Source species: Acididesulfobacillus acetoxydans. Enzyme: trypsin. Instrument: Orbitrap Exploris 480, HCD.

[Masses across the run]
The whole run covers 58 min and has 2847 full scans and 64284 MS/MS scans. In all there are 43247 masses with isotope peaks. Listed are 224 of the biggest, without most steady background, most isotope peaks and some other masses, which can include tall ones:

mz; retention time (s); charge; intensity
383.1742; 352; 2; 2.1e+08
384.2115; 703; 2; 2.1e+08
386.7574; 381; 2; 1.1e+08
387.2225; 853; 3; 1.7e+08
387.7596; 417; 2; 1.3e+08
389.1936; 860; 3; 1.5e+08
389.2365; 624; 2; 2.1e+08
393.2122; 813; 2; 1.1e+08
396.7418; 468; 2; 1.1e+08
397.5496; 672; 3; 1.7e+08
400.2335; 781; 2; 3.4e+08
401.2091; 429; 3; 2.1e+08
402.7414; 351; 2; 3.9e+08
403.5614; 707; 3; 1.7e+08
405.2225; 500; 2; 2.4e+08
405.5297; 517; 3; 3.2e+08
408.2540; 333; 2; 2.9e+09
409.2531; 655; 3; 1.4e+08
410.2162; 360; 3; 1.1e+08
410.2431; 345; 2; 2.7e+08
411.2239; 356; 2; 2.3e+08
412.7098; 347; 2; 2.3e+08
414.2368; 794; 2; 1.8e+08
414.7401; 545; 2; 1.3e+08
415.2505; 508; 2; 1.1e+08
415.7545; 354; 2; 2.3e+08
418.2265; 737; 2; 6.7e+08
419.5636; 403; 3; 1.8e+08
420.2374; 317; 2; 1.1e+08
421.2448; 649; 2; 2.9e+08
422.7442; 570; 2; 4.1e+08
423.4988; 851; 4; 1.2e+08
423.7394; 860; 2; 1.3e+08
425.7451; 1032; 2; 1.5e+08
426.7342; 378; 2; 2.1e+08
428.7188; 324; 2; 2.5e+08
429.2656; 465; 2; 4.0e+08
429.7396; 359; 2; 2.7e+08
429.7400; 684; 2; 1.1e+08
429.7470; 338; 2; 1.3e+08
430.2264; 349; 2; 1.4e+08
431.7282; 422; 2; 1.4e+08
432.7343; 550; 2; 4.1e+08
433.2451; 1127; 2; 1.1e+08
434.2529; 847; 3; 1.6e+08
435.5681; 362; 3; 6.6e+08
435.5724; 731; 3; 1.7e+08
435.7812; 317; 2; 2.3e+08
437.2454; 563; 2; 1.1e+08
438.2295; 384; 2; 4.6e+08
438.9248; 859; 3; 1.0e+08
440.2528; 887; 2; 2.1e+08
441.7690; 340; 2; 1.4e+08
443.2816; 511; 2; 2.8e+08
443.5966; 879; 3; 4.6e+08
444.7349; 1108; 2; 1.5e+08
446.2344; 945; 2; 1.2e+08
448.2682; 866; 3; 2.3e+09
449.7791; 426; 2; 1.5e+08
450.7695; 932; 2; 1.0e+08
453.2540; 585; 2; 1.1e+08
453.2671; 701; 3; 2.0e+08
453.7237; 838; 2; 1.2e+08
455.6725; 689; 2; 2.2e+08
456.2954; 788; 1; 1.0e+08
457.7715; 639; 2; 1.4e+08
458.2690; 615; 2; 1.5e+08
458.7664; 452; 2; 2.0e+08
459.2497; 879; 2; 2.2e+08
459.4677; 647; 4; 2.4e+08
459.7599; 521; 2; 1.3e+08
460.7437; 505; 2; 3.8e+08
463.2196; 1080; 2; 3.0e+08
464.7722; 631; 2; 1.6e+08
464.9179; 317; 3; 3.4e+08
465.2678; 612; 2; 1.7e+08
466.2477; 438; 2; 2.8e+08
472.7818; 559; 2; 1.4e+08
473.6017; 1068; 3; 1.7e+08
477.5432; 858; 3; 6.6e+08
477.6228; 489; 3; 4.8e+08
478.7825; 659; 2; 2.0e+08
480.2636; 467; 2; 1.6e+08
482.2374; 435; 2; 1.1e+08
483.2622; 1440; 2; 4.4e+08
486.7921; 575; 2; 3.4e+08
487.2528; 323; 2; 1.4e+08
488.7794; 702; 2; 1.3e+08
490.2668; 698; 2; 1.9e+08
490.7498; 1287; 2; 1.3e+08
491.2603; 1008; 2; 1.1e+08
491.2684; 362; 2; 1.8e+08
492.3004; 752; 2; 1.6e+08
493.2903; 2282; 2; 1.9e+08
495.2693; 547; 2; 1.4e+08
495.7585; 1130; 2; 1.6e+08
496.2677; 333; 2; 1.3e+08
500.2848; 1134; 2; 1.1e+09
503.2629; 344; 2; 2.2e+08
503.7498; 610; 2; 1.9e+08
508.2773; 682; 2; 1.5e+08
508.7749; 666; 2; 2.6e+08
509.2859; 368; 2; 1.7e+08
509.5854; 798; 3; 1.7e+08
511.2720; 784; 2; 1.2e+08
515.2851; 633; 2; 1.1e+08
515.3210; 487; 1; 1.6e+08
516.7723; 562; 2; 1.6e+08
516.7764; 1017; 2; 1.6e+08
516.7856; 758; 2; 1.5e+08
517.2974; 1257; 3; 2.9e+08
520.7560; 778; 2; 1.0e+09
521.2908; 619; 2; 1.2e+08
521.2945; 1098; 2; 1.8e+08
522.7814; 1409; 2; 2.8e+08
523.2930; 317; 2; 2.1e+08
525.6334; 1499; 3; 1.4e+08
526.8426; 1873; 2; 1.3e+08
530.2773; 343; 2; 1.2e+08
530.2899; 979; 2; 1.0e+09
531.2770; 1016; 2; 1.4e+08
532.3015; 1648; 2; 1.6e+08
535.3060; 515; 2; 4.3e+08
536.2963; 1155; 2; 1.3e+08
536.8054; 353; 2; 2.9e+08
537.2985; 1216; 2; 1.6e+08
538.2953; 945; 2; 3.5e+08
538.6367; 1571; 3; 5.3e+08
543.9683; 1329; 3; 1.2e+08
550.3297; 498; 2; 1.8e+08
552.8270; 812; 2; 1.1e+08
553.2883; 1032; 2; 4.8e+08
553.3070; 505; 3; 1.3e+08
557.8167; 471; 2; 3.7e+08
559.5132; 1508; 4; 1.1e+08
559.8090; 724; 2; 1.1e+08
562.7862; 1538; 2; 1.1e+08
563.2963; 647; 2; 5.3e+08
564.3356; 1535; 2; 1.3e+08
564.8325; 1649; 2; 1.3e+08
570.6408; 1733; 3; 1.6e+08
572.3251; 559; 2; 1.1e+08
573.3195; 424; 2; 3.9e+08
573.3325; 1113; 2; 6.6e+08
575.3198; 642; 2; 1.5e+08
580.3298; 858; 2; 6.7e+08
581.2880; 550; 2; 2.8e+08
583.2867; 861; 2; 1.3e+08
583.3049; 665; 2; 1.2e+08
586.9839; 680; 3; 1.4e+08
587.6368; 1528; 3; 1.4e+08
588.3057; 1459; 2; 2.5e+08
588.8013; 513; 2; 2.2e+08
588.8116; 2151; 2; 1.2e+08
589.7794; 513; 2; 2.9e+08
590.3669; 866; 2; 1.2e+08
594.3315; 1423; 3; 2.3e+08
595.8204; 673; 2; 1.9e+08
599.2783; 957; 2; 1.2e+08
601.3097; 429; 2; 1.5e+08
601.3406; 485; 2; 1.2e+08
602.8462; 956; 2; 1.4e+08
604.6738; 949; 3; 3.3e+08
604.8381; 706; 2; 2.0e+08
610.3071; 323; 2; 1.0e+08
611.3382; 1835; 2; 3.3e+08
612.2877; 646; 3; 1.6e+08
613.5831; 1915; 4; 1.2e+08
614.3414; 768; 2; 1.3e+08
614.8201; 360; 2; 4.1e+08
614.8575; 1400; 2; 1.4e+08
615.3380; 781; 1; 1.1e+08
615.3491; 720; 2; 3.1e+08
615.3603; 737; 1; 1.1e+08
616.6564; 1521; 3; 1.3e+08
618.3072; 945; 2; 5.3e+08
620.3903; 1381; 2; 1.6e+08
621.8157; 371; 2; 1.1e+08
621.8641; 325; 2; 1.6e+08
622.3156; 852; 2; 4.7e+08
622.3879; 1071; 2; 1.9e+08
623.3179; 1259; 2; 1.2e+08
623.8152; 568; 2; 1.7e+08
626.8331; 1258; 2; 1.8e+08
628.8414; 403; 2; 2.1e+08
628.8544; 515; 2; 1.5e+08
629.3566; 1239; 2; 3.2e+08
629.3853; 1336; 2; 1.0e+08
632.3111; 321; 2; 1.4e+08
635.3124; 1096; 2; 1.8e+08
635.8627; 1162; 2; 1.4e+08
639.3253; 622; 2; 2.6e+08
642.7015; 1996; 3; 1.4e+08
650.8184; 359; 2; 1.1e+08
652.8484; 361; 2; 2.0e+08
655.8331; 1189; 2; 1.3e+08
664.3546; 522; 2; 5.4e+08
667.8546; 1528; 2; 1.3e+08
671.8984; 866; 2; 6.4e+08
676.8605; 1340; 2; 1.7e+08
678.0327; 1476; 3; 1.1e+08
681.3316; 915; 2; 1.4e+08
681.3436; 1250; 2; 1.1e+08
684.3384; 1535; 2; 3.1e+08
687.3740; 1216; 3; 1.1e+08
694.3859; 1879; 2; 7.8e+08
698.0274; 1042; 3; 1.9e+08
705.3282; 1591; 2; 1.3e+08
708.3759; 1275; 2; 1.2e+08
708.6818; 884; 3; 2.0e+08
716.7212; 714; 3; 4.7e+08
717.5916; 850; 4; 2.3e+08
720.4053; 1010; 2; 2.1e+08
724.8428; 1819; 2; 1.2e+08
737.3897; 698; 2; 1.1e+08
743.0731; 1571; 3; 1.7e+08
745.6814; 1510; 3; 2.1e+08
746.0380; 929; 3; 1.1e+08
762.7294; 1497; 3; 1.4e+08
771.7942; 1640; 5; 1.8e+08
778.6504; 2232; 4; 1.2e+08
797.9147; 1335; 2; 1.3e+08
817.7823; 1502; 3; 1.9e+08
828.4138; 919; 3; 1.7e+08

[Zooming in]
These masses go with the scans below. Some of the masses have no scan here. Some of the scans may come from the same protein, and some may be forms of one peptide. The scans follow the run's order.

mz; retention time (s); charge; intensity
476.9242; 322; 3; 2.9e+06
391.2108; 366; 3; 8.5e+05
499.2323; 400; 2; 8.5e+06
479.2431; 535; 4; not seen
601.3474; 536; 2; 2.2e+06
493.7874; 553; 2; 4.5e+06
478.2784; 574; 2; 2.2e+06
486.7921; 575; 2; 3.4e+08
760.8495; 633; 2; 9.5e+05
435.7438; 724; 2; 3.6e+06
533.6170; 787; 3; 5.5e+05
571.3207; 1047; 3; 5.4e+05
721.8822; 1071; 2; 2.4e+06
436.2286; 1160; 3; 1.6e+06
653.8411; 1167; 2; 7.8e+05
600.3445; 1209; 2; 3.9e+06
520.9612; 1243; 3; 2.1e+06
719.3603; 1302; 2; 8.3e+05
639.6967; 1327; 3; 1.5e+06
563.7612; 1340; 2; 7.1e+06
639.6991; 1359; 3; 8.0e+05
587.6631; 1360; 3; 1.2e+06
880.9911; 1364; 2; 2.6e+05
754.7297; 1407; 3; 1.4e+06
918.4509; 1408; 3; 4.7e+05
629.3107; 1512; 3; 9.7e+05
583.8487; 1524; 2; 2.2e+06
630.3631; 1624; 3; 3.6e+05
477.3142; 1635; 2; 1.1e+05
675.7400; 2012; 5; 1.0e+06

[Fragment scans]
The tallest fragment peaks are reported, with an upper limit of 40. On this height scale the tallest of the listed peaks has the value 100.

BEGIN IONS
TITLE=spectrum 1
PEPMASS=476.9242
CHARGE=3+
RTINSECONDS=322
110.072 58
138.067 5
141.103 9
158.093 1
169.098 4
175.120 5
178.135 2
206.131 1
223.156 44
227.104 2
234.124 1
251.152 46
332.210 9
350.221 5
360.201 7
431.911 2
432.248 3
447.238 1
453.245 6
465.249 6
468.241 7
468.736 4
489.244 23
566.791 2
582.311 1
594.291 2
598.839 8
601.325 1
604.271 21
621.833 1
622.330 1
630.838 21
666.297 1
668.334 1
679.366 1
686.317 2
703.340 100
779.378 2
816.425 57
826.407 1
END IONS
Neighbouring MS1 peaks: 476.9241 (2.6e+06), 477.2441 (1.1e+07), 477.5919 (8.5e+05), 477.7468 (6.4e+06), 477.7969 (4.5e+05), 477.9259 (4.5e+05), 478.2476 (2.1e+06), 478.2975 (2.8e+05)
Peak assignments: y9++ = 582.31, y10++ = 630.84, y11++ = 679.37, y11+++ = 453.25, b2+ = 169.10, y10-CH4SO++ = 598.84, y10-H2O++ = 621.83, y10-NH3++ = 622.33, a2+ = 141.10
Proposed sequence: APPEVVM(ox)KEREK (prob. 90%)
Likely also present: HLVDEGQR, 2+, precursor 477.24. Ions: y1+ = 175.12, b2+ = 251.15, b3+ = 350.22, y3+ = 360.20, b4+ = 465.25, y4+ = 489.24, b5+ = 594.29, y5+ = 604.27, y6+ = 703.34, b7+ = 779.38, y7+ = 816.43

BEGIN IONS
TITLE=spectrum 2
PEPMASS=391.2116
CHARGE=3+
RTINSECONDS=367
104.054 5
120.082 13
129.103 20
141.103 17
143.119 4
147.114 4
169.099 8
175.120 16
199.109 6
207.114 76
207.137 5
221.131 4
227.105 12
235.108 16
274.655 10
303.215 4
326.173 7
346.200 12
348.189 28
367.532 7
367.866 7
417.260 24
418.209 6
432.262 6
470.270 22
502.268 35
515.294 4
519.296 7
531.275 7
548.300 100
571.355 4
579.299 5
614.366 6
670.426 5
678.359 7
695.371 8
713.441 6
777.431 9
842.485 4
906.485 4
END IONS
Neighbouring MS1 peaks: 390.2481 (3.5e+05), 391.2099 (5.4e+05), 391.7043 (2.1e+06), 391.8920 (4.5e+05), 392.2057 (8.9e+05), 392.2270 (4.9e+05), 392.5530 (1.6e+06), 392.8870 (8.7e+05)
Relative to scan 1, this peptide measures about 257.14 Da lighter. The peaks in common include scan 1's b2+. Moved by the same mass, divided by the ion's charge: scan 1's y10++ to 502.27 (y8++ here), y11+++ to 367.53 (y9+++ here).
Peak assignments: y1+ = 175.12, y3+ = 432.26, y4+ = 579.30, y5+ = 678.36, y6+ = 777.43, y7+ = 906.49, y8++ = 502.27, y9+++ = 367.53, b2+ = 169.10, y4-CH4SO+ = 515.29, y5-CH4SO+ = 614.37, y7-CH4SO+ = 842.49, y8-CH4SO++ = 470.27, a2+ = 141.10, internal-PEV = 326.17, immonium M = 104.05, y9+++ isotope = 367.87
Proposed sequence: APPEVVM(ox)KER (prob. 99%)

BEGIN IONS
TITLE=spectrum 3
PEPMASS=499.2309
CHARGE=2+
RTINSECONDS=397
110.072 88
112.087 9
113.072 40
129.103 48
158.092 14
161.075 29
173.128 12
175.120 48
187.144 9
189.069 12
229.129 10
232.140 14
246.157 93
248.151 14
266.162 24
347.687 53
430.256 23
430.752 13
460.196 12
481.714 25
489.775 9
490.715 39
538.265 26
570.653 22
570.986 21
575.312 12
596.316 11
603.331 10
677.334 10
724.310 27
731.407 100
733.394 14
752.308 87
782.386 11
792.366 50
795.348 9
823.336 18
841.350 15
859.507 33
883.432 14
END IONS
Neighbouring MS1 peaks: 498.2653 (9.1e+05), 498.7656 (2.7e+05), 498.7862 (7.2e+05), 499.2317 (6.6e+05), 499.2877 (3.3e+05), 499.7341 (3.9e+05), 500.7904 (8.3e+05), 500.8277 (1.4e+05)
Peak assignments: y1+ = 175.12, y2+ = 246.16, y4+ = 538.27, y5++ = 347.69, b2+ = 189.07, b4+ = 460.20, b6+ = 752.31, b7+ = 823.34, y1-NH3+ = 158.09, y2-NH3+ = 229.13, y5-NH3+ = 677.33, y6-NH3+ = 792.37, a2+ = 161.08, a6+ = 724.31, a7+ = 795.35, prec-NH3++ = 490.72, immonium R-NH3 = 112.09
Proposed sequence: GMDRYEAR (prob. 99%)

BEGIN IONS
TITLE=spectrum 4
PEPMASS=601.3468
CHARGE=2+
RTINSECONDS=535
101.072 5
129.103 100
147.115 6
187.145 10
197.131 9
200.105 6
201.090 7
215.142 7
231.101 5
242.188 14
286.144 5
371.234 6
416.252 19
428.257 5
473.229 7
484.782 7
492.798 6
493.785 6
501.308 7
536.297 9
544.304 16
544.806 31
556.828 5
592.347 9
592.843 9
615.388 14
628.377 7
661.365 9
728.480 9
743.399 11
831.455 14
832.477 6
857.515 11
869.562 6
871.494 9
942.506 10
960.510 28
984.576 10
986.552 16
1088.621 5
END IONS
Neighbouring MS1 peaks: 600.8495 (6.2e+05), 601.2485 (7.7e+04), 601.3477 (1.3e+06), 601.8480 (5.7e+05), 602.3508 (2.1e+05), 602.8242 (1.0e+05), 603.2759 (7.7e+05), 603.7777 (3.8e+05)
Peak assignments: y6+ = 661.37, y8+ = 831.46, y9+ = 960.51, y10+ = 1088.62, y10++ = 544.81, b2+ = 242.19, b3+ = 371.23, b4+ = 428.26, b8+ = 869.56, b9+ = 984.58, b9++ = 492.80, b10++ = 556.83, y2-H2O+ = 200.11, y2-NH3+ = 201.09, y9-H2O+ = 942.51, y10-NH3++ = 536.30, prec-H2O++ = 592.35, prec-NH3++ = 592.84, immonium Q = 101.07
Proposed sequence: IKEGIKTVDQA (prob. 99%)

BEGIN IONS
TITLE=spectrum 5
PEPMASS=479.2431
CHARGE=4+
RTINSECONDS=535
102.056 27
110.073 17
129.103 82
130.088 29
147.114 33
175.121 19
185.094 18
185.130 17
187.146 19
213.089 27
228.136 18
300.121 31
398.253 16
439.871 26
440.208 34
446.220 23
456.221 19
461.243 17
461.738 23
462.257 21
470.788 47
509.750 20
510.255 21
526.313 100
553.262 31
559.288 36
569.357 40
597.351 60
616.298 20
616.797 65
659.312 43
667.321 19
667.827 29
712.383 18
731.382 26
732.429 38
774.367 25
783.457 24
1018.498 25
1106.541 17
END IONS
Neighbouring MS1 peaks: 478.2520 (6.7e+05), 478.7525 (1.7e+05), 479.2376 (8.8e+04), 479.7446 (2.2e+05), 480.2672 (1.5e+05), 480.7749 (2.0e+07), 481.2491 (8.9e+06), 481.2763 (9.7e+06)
Peak assignments: y1+ = 147.11, y8+ = 1018.50, y8++ = 509.75, y9++ = 553.26, y11++ = 659.31, y11+++ = 439.87, b3+ = 398.25, b5+ = 526.31, b6+ = 597.35, y1-H2O+ = 129.10, y1-NH3+ = 130.09, y6-H2O+ = 774.37, a6+ = 569.36, internal-PDS = 300.12, immonium E = 102.06, y11+++ isotope = 440.21, y8++ isotope = 510.26
Proposed sequence: RQLAGAPDSPEEQEKMK (prob. 90%)

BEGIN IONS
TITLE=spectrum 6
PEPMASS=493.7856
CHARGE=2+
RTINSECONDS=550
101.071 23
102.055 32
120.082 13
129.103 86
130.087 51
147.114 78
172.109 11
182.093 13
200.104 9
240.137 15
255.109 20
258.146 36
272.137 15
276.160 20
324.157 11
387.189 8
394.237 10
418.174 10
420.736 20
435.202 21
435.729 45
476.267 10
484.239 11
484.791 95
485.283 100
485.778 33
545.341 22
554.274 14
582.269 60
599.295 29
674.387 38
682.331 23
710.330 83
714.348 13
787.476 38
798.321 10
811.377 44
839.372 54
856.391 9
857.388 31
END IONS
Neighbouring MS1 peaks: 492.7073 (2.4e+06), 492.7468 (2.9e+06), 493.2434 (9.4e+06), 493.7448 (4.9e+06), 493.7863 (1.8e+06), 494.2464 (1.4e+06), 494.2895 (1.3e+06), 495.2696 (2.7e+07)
Peak assignments: y1+ = 147.11, y4+ = 545.34, y5+ = 674.39, y6+ = 787.48, y6++ = 394.24, b2+ = 200.10, b7++ = 420.74, y1-H2O+ = 129.10, y1-NH3+ = 130.09, b2-H2O+ = 182.09, a1+ = 101.07, a2+ = 172.11, prec-H2O++ = 484.79, prec-NH3++ = 485.28, immonium E = 102.06
Proposed sequence: QALEERLK (prob. 99%)

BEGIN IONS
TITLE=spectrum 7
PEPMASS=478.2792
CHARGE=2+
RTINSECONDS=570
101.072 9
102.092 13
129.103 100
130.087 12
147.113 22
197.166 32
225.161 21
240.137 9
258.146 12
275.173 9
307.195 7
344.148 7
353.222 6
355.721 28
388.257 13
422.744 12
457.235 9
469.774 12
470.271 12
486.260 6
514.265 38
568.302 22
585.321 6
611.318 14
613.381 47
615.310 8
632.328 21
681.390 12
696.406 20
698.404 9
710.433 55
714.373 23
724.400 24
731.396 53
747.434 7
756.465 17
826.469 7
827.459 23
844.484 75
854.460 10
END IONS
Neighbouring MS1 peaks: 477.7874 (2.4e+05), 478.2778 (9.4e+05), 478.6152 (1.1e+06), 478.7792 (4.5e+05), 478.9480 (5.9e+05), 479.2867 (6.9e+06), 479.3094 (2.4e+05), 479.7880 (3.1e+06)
Peak assignments: none
Proposed sequence: no peptide assigned

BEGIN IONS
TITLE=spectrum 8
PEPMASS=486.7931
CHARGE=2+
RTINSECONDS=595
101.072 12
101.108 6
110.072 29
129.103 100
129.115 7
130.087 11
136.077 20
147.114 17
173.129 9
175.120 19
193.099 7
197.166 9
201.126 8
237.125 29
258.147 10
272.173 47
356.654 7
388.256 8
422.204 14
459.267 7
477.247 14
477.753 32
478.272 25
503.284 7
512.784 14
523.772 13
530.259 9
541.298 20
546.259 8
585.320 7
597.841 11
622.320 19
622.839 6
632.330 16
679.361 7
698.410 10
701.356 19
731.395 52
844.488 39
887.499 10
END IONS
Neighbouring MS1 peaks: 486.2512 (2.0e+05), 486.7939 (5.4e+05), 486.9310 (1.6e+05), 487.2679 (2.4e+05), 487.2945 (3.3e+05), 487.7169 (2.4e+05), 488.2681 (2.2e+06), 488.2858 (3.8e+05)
Peak assignments: y1+ = 147.11, y3+ = 388.26, y4+ = 503.28, y5+ = 632.33, y6+ = 731.40, y7+ = 844.49, b5+ = 585.32, b6+ = 698.41, y1-H2O+ = 129.10, y1-NH3+ = 130.09, y2-NH3+ = 258.15, a1+ = 101.11, prec-NH3++ = 478.27, immonium Q = 101.07
Proposed sequence: KLVEDLQK (prob. 99%)

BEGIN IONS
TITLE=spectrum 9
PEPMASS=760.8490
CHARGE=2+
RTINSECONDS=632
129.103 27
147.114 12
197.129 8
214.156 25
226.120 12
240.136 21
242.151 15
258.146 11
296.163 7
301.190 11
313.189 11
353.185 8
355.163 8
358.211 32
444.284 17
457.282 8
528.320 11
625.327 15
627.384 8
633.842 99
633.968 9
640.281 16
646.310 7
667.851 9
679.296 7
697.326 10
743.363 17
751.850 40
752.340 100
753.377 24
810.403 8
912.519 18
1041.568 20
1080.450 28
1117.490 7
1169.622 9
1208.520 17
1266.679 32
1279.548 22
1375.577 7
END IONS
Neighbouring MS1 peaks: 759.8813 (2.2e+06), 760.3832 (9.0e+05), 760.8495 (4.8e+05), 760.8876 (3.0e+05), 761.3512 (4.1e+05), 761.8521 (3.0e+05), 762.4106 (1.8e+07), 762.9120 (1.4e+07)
Peak assignments: y1+ = 147.11, y9+ = 1080.45, y11+ = 1208.52, y12+ = 1279.55, y12++ = 640.28, b2+ = 242.15, b3+ = 313.19, b11+ = 1117.49, y1-H2O+ = 129.10, y2-H2O+ = 258.15, b3-NH3+ = 296.16, b4-NH3+ = 353.19, a2+ = 214.16, prec-H2O++ = 751.85, prec-NH3++ = 752.34, internal-GAP = 226.12
Proposed sequence: QLAGAPDSPEEQEK and a sodium ion in place of a proton (+21.982 Da), position not fixed by the fragments (prob. 40%); alternatively something else (prob. 60%)

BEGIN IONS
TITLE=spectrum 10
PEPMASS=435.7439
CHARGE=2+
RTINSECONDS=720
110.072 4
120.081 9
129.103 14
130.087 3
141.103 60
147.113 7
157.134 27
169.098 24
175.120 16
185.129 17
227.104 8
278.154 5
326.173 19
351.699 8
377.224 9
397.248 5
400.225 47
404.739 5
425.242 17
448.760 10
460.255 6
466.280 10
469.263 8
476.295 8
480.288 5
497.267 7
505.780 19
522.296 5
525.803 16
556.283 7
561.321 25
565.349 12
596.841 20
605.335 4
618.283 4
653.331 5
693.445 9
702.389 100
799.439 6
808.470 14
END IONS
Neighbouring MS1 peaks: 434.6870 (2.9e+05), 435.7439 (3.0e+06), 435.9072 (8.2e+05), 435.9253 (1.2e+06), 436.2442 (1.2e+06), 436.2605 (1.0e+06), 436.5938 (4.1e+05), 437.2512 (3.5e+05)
Compared with scan 2, this peptide measures about 301.14 Da lighter. The peaks in common include that scan's b2+. Shifted by that mass, divided by the ion's charge: scan 2's y4+ to 278.15 (y2+ here), y5+ to 377.22 (y3+ here), y6+ to 476.30 (y4+ here), y7+ to 605.34 (y5+ here), y8++ to 351.70 (y6++ here).
Peak assignments: y1+ = 147.11, y2+ = 278.15, y3+ = 377.22, y4+ = 476.30, y5+ = 605.34, y6+ = 702.39, y6++ = 351.70, y7+ = 799.44, y7++ = 400.23, b2+ = 169.10, y1-H2O+ = 129.10, y1-NH3+ = 130.09, a2+ = 141.10, internal-PE = 227.10, internal-PEV = 326.17, internal-PEVV = 425.24, internal-PPEVV = 522.30, internal-PEVVM = 556.28
Proposed sequence: APPEVVMK (prob. 99%)

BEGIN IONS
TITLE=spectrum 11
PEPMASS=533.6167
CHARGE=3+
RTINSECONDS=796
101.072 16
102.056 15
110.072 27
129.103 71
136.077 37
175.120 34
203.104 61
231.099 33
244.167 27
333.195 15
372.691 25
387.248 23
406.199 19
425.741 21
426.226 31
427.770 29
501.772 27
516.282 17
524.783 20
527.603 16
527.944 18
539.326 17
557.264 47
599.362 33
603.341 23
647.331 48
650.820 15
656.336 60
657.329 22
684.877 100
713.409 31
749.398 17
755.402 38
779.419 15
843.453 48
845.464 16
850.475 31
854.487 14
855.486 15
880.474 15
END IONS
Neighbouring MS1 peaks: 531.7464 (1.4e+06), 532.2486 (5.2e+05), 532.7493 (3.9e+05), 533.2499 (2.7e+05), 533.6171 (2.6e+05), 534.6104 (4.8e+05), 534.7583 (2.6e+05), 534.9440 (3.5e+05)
Peak assignments: y5+ = 599.36, y6+ = 713.41, y7+ = 850.48, y7++ = 425.74, y10++ = 603.34, y11++ = 684.88, y12++ = 749.40, b2+ = 231.10, y1-H2O+ = 129.10, a2+ = 203.10, prec-H2O+++ = 527.60, prec-NH3+++ = 527.94, internal-YEL = 406.20, immonium Q = 101.07, immonium E = 102.06, immonium H = 110.07, immonium Y = 136.08
Proposed sequence: TEYELLHNPQARK (prob. 99%)

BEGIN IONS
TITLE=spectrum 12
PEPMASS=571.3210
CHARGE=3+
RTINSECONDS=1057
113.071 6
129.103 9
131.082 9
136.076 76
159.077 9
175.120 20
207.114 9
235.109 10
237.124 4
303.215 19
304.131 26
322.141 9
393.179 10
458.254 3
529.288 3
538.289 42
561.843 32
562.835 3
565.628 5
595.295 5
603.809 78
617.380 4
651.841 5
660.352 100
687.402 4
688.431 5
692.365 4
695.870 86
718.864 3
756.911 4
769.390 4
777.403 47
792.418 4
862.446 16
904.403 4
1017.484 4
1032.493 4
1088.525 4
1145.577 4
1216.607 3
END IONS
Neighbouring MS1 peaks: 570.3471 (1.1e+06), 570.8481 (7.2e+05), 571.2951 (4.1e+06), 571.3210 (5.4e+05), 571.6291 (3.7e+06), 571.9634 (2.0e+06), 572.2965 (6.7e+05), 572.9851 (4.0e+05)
Peak assignments: y1+ = 175.12, y13++ = 756.91, y14++ = 792.42, y4-H2O+ = 529.29
Proposed sequence: KAEAIIVVPDEESRR (prob. 60%); alternatively something else (prob. 40%)

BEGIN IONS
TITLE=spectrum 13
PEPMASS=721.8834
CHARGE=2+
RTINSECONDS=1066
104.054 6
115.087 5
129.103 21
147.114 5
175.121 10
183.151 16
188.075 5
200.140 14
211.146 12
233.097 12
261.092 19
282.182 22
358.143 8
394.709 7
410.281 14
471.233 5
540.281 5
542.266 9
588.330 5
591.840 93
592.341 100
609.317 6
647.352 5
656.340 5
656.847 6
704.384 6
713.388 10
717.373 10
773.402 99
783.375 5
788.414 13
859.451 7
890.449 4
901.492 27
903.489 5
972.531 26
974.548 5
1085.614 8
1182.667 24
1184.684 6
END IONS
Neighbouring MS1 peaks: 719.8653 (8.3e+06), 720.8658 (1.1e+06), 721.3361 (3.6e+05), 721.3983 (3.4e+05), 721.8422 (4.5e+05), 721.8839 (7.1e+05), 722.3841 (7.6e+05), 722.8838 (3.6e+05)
Peak assignments: y1+ = 175.12, y7+ = 773.40, y8+ = 901.49, y9+ = 972.53, y10+ = 1085.61, y11+ = 1182.67, y11++ = 591.84, b2+ = 261.09, b3+ = 358.14, b4+ = 471.23, b5+ = 542.27, y12-H2O++ = 647.35, a2+ = 233.10, internal-PL-CO = 183.15, internal-AK = 200.14, internal-PL = 211.15, internal-PLA = 282.18, immonium M = 104.05, y11++ isotope = 592.34
Proposed sequence: MEPLAKPAMEAVR (prob. 99%)

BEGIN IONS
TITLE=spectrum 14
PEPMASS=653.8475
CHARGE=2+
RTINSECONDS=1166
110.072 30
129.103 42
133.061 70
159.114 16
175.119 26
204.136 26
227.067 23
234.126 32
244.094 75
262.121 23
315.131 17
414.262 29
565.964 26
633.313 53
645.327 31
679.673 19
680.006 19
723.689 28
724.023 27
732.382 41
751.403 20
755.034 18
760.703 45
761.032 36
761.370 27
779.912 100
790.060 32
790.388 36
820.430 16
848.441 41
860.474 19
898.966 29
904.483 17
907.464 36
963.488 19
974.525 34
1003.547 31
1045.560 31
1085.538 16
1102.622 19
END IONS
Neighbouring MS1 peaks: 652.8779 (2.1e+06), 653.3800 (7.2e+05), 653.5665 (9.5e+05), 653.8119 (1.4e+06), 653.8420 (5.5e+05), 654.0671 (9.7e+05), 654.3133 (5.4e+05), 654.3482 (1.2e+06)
Peak assignments: y1+ = 175.12, y5+ = 633.31, y6+ = 732.38, y7+ = 860.47, y8+ = 974.53, y9+ = 1045.56, b2+ = 262.12, a2+ = 234.13, prec-NH3++ = 645.33
Proposed sequence: NFANKVWNASR (prob. 90%)

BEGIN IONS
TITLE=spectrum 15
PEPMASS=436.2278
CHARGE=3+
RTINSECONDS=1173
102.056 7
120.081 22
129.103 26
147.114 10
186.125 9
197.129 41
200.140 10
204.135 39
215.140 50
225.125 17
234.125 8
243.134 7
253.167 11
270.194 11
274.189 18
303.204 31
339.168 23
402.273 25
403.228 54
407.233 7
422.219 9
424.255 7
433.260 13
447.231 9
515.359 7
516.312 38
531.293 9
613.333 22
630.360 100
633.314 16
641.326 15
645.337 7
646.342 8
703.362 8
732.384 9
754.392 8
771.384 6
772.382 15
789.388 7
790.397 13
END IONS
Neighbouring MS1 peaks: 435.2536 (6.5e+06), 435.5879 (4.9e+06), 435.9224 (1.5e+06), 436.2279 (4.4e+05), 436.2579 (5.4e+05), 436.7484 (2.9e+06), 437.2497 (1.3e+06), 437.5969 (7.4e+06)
Peak assignments: y4+ = 447.23, y5+ = 633.31, y6+ = 732.38, b7-NH3++ = 422.22, a2+ = 234.13, immonium F = 120.08
Proposed sequence: NFANKVWNASR (prob. 90%)
Likely also present: LRYPDGSLVVGK, 3+, precursor 435.25. Ions: y1+ = 147.11, y2+ = 204.14, b2+ = 270.19, y3+ = 303.20, y4+ = 402.27, y5+ = 515.36, b5+ = 645.34, b7+ = 789.39

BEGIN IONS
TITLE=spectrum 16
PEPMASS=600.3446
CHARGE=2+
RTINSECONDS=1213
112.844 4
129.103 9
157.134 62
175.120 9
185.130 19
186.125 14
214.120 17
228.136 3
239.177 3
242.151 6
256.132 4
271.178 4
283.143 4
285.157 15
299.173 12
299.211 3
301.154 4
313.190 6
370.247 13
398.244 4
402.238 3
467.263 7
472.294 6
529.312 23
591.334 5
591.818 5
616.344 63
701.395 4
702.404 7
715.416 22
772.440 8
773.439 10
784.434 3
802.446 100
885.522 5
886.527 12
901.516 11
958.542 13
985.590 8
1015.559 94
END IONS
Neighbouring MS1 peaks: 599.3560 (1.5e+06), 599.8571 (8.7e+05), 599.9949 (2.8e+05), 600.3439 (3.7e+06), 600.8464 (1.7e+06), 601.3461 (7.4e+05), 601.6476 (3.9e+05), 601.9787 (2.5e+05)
Peak assignments: y1+ = 175.12, y4+ = 472.29, y5+ = 529.31, y6+ = 616.34, y7+ = 715.42, y8+ = 802.45, y9+ = 901.52, y10+ = 958.54, y11+ = 1015.56, b2+ = 185.13, b3+ = 242.15, b4+ = 299.17, b5+ = 398.24, y2-NH3+ = 271.18, y8-H2O+ = 784.43, b6-H2O+ = 467.26, a2+ = 157.13, a5+ = 370.25, prec-H2O++ = 591.33, internal-IGG = 228.14, internal-GGVS = 301.15
Proposed sequence: AIGGVSVSGPSIR (prob. 99%)
Likely also present: NVVLATGSLPAR, 2+, precursor 599.36. Ions: b2+ = 214.12, b3+ = 313.19, y7+ = 701.40, y8+ = 772.44, y9+ = 885.52

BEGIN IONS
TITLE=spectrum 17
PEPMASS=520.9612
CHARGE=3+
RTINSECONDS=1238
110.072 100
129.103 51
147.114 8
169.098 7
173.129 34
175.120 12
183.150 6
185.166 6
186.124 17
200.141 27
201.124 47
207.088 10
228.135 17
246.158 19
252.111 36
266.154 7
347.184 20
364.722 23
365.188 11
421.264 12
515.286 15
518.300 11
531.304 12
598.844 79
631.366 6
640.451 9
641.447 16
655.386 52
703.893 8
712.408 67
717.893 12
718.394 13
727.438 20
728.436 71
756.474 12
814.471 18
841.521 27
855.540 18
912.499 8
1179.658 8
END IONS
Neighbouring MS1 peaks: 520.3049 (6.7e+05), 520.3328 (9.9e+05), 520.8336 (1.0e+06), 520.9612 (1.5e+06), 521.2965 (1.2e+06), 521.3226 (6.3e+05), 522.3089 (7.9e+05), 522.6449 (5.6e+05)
Peak assignments: y1+ = 175.12, y2+ = 246.16, y4+ = 531.30, y4++ = 266.15, y11++ = 598.84, y12++ = 655.39, y13++ = 712.41, b2+ = 252.11, y8-NH3+ = 912.50, y11-NH3+ = 1179.66, y13-NH3++ = 703.89, b3-H2O+ = 347.18, prec-NH3+++ = 515.29, internal-PA = 169.10, internal-NL-CO = 200.14, internal-NL = 228.14, immonium H = 110.07
Proposed sequence: HNLPAVAVLDREAR (prob. 90%)

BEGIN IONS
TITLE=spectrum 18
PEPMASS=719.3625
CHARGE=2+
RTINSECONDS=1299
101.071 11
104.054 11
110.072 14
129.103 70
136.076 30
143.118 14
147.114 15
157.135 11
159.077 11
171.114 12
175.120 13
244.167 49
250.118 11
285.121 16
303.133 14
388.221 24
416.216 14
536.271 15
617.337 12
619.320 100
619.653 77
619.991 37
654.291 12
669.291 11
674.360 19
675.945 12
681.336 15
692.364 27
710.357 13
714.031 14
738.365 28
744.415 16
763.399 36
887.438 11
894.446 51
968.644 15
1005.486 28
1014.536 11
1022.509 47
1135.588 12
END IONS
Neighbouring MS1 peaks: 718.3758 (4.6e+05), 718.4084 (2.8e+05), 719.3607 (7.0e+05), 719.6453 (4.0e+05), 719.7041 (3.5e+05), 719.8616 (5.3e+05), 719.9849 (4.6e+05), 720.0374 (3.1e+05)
Peak assignments: y1+ = 147.11, y2+ = 244.17, y4+ = 536.27, y6+ = 692.36, y7+ = 763.40, y8+ = 894.45, y9+ = 1022.51, y10+ = 1135.59, b2+ = 159.08, b4+ = 303.13, b5+ = 416.22, y1-H2O+ = 129.10, y5-H2O+ = 617.34, y6-H2O+ = 674.36, y9-NH3+ = 1005.49, b4-H2O+ = 285.12, a5+ = 388.22, prec-H2O++ = 710.36, internal-GI-CO = 143.12, internal-GI = 171.11, immonium Q = 101.07, immonium M = 104.05, immonium Y = 136.08
Proposed sequence: TGSGIQMAGVYEPK (prob. 99%)

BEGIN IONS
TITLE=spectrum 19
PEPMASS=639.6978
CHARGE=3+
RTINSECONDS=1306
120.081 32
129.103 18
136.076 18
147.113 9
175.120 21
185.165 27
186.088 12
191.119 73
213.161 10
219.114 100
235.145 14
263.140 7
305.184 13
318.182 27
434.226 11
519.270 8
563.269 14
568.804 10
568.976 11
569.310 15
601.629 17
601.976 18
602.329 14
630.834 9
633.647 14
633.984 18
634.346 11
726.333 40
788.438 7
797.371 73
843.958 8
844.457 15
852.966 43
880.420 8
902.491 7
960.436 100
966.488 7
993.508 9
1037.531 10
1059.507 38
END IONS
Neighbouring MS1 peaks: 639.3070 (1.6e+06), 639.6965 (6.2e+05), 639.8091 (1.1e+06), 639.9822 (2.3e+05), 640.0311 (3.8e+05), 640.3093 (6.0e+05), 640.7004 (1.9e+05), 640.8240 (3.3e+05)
Peak assignments: y1+ = 175.12, y12++ = 788.44, y13++ = 852.97, y13+++ = 568.98, y14++ = 902.49, b2+ = 213.16, y13-H2O++ = 843.96, y13-NH3++ = 844.46, a2+ = 185.17, immonium Y = 136.08, y13+++ isotope = 569.31
Proposed sequence: LVEDLQKLRQEAYRR (prob. 90%)
Likely also present: AFVYAYEESAK, 2+, precursor 639.31. Ions: y1+ = 147.11, b2+ = 219.11, y3+ = 305.18, b3+ = 318.18, y4+ = 434.23, y5+ = 563.27, y6+ = 726.33, y7+ = 797.37, y8+ = 960.44, y9+ = 1059.51

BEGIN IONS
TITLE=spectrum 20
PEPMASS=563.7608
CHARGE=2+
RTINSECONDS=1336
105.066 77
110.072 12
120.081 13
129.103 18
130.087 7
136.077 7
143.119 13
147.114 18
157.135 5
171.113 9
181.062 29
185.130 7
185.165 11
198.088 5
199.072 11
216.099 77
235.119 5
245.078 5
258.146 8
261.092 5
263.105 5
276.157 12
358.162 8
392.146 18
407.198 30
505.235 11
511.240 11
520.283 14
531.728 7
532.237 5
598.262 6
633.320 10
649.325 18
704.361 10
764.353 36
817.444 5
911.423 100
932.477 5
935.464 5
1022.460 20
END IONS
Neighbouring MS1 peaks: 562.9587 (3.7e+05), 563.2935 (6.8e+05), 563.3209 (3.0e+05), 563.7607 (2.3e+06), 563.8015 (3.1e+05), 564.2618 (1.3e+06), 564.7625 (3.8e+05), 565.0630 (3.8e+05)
Peak assignments: y1+ = 147.11, y2+ = 276.16, y3+ = 407.20, y4+ = 520.28, y5+ = 649.33, y6+ = 764.35, y7+ = 911.42, b2+ = 216.10, y1-H2O+ = 129.10, y1-NH3+ = 130.09, y2-H2O+ = 258.15, y8-NH3+ = 1022.46, y8-H2O++ = 511.24, b2-H2O+ = 198.09, b2-NH3+ = 199.07, internal-DE = 245.08, internal-ME = 261.09, internal-FD = 263.11, internal-DEI = 358.16, internal-FDE = 392.15, internal-FDEI = 505.24, immonium F = 120.08
Proposed sequence: SQFDEIMEK (prob. 99%)
Likely also present: VALVPDHFTPNKDIASAEQAK, 4+, precursor 563.55. Ions: b2+ = 171.11, y6+ = 633.32, y7+ = 704.36, y8+ = 817.44, y9+ = 932.48

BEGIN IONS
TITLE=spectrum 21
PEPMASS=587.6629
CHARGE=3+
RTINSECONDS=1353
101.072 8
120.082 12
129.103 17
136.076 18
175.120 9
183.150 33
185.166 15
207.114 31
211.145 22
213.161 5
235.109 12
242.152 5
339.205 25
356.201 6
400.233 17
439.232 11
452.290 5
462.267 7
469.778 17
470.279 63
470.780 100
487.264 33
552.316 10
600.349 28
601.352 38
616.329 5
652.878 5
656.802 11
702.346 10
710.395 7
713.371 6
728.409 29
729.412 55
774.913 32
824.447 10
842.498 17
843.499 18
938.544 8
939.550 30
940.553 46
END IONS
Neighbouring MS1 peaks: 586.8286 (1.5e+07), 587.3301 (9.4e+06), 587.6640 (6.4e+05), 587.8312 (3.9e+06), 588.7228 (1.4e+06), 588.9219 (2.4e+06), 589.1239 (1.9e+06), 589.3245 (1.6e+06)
Against scan 19, the neutral mass is about 156.10 Da lighter. The peaks in common include scan 19's b2+ and y1+. Moved by the same mass, divided by the ion's charge: that scan's y12++ to 710.40 (y11++ here), y13++ to 774.91 (y12++ here), y14++ to 824.45 (y13++ here).
Peak assignments: y1+ = 175.12, y10++ = 652.88, y11++ = 710.40, y12++ = 774.91, y13++ = 824.45, b2+ = 213.16, b8+ = 939.55, b8++ = 470.28, a2+ = 185.17, immonium Q = 101.07, immonium Y = 136.08
Proposed sequence: LVEDLQKLRQEAYR (prob. 90%)
Likely also present: AYPLQLSPAGR, 2+, precursor 586.83. Ions: b2+ = 235.11, y4+ = 400.23, y5+ = 487.26, y6+ = 600.35, y7+ = 728.41, y9+ = 938.54

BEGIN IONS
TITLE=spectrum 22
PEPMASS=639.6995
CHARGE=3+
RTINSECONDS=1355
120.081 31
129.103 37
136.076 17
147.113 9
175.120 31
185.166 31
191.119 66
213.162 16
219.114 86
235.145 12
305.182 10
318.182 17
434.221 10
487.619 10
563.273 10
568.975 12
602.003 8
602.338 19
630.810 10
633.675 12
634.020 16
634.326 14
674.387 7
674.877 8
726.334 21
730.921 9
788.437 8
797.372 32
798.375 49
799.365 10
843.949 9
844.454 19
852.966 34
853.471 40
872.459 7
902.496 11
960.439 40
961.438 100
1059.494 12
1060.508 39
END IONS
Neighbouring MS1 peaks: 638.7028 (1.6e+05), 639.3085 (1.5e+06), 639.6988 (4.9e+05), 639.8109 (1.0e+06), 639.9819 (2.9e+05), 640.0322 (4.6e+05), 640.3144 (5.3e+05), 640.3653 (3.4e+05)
The same precursor as scan 19. Recurring here: that scan's b2+, y1+, y12++, y13++, y13+++ and y14++.
Peak assignments: y1+ = 175.12, y10++ = 674.39, y11++ = 730.92, y12++ = 788.44, y13++ = 852.97, y13+++ = 568.98, y14++ = 902.50, y14+++ = 602.00, b2+ = 213.16, y13-H2O++ = 843.95, y13-NH3++ = 844.45, a2+ = 185.17, prec-NH3+++ = 634.02, immonium Y = 136.08, y13++ isotope = 853.47
Proposed sequence: LVEDLQKLRQEAYRR (prob. 90%)
Likely also present: AFVYAYEESAK, 2+, precursor 639.31. Ions: y1+ = 147.11, b2+ = 219.11, y3+ = 305.18, b3+ = 318.18, y5+ = 563.27, y6+ = 726.33, y7+ = 797.37, y8+ = 960.44

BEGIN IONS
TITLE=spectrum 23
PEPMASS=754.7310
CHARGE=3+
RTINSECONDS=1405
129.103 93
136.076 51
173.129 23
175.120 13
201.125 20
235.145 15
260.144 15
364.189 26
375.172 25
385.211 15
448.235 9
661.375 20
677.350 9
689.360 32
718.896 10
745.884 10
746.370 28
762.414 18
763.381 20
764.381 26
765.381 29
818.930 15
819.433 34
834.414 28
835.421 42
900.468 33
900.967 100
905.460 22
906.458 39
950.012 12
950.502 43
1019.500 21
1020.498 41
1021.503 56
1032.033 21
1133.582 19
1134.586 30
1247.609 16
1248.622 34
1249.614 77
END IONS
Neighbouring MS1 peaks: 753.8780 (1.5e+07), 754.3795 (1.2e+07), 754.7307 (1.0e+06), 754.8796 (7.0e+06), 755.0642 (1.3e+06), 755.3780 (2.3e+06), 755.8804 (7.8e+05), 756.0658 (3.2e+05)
Peak assignments: y1+ = 175.12, y12++ = 661.38, y15++ = 818.93, y16++ = 900.47, b2+ = 201.13, b3+ = 364.19, y6-H2O++ = 385.21, a2+ = 173.13, immonium Y = 136.08
Proposed sequence: SLYVYNSNPAAVVPDQNRVR (prob. 90%)
Likely also present: MKDLNAASVEAAMR, 2+, precursor 753.88. Ions: b2+ = 260.14, b3+ = 375.17, y4+ = 448.24, y7+ = 763.38, y8+ = 834.41, y9+ = 905.46, y10+ = 1019.50, y12+ = 1247.61

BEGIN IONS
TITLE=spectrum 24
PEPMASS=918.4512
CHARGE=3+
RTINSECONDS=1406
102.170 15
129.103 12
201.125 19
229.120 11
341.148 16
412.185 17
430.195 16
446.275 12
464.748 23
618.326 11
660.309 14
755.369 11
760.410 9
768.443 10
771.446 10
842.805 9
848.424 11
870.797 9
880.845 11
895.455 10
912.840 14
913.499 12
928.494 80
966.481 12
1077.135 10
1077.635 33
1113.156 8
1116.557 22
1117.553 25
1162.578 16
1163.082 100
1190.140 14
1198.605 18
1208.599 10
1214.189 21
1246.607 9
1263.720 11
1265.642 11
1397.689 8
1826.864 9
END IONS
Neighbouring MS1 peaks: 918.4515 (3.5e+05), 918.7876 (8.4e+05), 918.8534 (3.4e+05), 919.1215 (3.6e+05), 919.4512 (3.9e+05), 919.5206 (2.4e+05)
Peak assignments: y4+ = 446.28, y6+ = 618.33, y8+ = 760.41, y10+ = 928.49, y10++ = 464.75, y12+ = 1116.56, y25++ = 1162.58, b5+ = 430.20, b4-H2O+ = 341.15, b5-H2O+ = 412.19, y12+ isotope = 1117.55
Proposed sequence: EGTAAPAGGRAQAGEALEGMPAAAGDSLAR (prob. 60%); alternatively something else (prob. 40%)

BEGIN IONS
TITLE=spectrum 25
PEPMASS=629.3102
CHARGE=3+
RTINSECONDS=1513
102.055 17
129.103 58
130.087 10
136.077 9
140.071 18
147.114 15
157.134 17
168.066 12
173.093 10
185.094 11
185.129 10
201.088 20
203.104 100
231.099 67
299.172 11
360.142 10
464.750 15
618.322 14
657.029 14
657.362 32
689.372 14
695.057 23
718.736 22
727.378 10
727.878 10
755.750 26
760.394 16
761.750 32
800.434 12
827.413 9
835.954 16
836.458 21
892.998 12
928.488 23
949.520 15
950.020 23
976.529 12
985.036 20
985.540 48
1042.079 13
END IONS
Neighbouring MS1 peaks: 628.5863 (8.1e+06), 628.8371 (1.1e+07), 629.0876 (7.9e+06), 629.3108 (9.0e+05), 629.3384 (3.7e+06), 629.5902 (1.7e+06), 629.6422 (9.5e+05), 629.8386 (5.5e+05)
Peak assignments: y6+ = 618.32, y8+ = 760.39, y10+ = 928.49, y10++ = 464.75, immonium E = 102.06
Proposed sequence: AQAGEALEGMPAAAGDSLAR (prob. 60%); alternatively something else (prob. 40%)

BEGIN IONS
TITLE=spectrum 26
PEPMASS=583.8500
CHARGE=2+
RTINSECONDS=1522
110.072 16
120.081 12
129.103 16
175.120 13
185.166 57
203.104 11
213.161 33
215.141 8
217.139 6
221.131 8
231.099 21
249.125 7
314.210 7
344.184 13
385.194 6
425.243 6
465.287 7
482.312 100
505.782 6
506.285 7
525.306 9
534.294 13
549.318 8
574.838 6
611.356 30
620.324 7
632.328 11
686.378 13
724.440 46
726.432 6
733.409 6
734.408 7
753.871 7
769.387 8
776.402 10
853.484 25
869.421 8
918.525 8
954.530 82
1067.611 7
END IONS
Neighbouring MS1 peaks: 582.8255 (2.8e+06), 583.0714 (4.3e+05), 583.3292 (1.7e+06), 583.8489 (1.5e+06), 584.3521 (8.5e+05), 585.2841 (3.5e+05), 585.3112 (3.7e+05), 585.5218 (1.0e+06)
Peak assignments: y1+ = 175.12, y4+ = 482.31, y5+ = 611.36, y6+ = 724.44, y7+ = 853.48, y8+ = 954.53, y9+ = 1067.61, b2+ = 213.16, b3+ = 314.21, y4-NH3+ = 465.29, y9-H2O++ = 525.31, b4-H2O+ = 425.24, a2+ = 185.17, prec-H2O++ = 574.84, internal-TE-CO = 203.10, internal-LT = 215.14, internal-TE = 231.10, internal-LTE = 344.18
Proposed sequence: VLTELEPPIR (prob. 99%)

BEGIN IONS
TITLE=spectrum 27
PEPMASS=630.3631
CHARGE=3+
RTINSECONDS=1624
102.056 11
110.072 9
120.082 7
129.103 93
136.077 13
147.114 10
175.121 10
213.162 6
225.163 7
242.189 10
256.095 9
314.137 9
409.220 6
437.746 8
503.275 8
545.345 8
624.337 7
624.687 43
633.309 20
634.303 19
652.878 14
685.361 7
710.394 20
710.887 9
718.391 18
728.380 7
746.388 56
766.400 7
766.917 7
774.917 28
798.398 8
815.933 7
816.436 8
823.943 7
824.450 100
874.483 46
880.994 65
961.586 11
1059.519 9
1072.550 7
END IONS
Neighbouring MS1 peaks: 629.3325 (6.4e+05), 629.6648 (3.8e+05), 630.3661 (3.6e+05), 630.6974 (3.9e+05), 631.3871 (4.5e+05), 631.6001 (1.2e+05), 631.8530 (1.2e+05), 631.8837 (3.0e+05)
Against scan 21, the neutral mass is about 128.10 Da heavier. The peaks in common include that scan's y1+, y10++, y11++, y12++ and y13++.
Peak assignments: y1+ = 175.12, y3+ = 409.22, y10++ = 652.88, y11++ = 710.39, y12++ = 774.92, y13++ = 824.45, y14++ = 880.99, b2+ = 242.19, y12-NH3++ = 766.40, y13-NH3++ = 815.93, b2-NH3+ = 225.16, prec-NH3+++ = 624.69, internal-LV = 213.16, immonium E = 102.06, immonium Y = 136.08, y13-NH3++ isotope = 816.44
Proposed sequence: KLVEDLQKLRQEAYR (prob. 99%)

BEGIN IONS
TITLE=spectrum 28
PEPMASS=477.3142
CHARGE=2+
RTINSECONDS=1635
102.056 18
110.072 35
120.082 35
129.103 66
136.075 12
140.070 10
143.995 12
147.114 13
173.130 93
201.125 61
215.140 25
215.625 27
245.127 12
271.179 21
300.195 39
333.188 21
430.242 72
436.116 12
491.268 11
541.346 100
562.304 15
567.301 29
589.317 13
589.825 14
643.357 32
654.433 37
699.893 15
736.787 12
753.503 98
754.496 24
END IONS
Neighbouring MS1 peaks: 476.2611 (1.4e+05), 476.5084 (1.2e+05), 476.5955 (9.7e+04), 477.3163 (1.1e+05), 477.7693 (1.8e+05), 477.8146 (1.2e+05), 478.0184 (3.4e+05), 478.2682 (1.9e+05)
Peak assignments: y5+ = 541.35, y5++ = 271.18, y6+ = 654.43, y7+ = 753.50, b2+ = 201.13, b3+ = 300.20, a2+ = 173.13
Proposed sequence: TVVLPLVGR (prob. 90%)

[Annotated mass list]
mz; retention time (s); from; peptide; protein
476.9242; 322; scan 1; APPEVVM(ox)KEREK; valS
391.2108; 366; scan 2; APPEVVM(ox)KER; valS
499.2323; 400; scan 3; GMDRYEAR; valS
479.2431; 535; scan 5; RQLAGAPDSPEEQEKMK; Control of competence regulator ComK, YlbF/YmcA (A0A8S0X373)
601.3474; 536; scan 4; IKEGIKTVDQA; Control of competence regulator ComK, YlbF/YmcA (A0A8S0X373)
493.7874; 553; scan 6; QALEERLK; valS
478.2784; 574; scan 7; unlabelled; -
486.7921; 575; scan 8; KLVEDLQK; Control of competence regulator ComK, YlbF/YmcA (A0A8S0X373)
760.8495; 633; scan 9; QLAGAPDSPEEQEK with a sodium ion in place of a proton (+21.982 Da); the site is not settled (only a guess); Control of competence regulator ComK, YlbF/YmcA (A0A8S0X373), if the peptide is right
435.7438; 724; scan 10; APPEVVMK; valS
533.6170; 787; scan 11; TEYELLHNPQARK; Control of competence regulator ComK, YlbF/YmcA (A0A8S0X373)
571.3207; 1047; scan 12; KAEAIIVVPDEESRR (uncertain); valS, if the peptide is right
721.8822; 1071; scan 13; MEPLAKPAMEAVR; valS
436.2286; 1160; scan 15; NFANKVWNASR; valS
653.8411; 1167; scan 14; NFANKVWNASR; valS
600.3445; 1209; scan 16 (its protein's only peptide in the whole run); AIGGVSVSGPSIR; Glycerol operon regulatory protein (A0A8S0Y1H7) (rests on one peptide)
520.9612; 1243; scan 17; HNLPAVAVLDREAR; valS
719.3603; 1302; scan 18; TGSGIQMAGVYEPK; valS
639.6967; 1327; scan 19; LVEDLQKLRQEAYRR; Control of competence regulator ComK, YlbF/YmcA (A0A8S0X373)
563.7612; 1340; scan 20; SQFDEIMEK; Control of competence regulator ComK, YlbF/YmcA (A0A8S0X373)
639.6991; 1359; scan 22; LVEDLQKLRQEAYRR; Control of competence regulator ComK, YlbF/YmcA (A0A8S0X373)
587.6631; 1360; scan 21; LVEDLQKLRQEAYR; Control of competence regulator ComK, YlbF/YmcA (A0A8S0X373)
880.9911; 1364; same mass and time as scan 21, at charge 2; LVEDLQKLRQEAYR; Control of competence regulator ComK, YlbF/YmcA (A0A8S0X373)
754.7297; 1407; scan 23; SLYVYNSNPAAVVPDQNRVR; Dimethyl sulfoxide reductase DmsA (A0A8S0XWP5)
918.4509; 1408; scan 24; EGTAAPAGGRAQAGEALEGMPAAAGDSLAR (uncertain); valS, if the peptide is right
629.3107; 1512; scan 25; AQAGEALEGMPAAAGDSLAR (uncertain); valS, if the peptide is right
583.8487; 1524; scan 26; VLTELEPPIR; Dimethyl sulfoxide reductase DmsA (A0A8S0XWP5)
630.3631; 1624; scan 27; KLVEDLQKLRQEAYR; Control of competence regulator ComK, YlbF/YmcA (A0A8S0X373)
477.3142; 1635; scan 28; TVVLPLVGR; valS
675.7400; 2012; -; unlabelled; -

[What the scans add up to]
- Scans 1, 2, 3, 6, 10, 13, 14, 15, 17, 18 and 28: 10 peptides of Valine--tRNA ligase (valS, A0A8S0XA20). These scans cover residues 7-20, 254-262, 298-311, 321-328, 373-385, 582-592, 883-894 and 903-910 of its 914 residues. Scans 12, 24 and 25 may belong here too.
- Scans 4, 5, 8, 11, 19, 20, 21, 22 and 27: 8 peptides of Control of competence regulator ComK, YlbF/YmcA (DEACI_0469, A0A8S0X373). These scans cover residues 2-10, 30-73 and 106-116 of its 116 residues. Scan 9 may belong here too.
- Scans 23 and 26: 2 peptides of Dimethyl sulfoxide reductase DmsA (DEACI_1820, A0A8S0XWP5). These scans cover residues 362-391 of its 676 residues.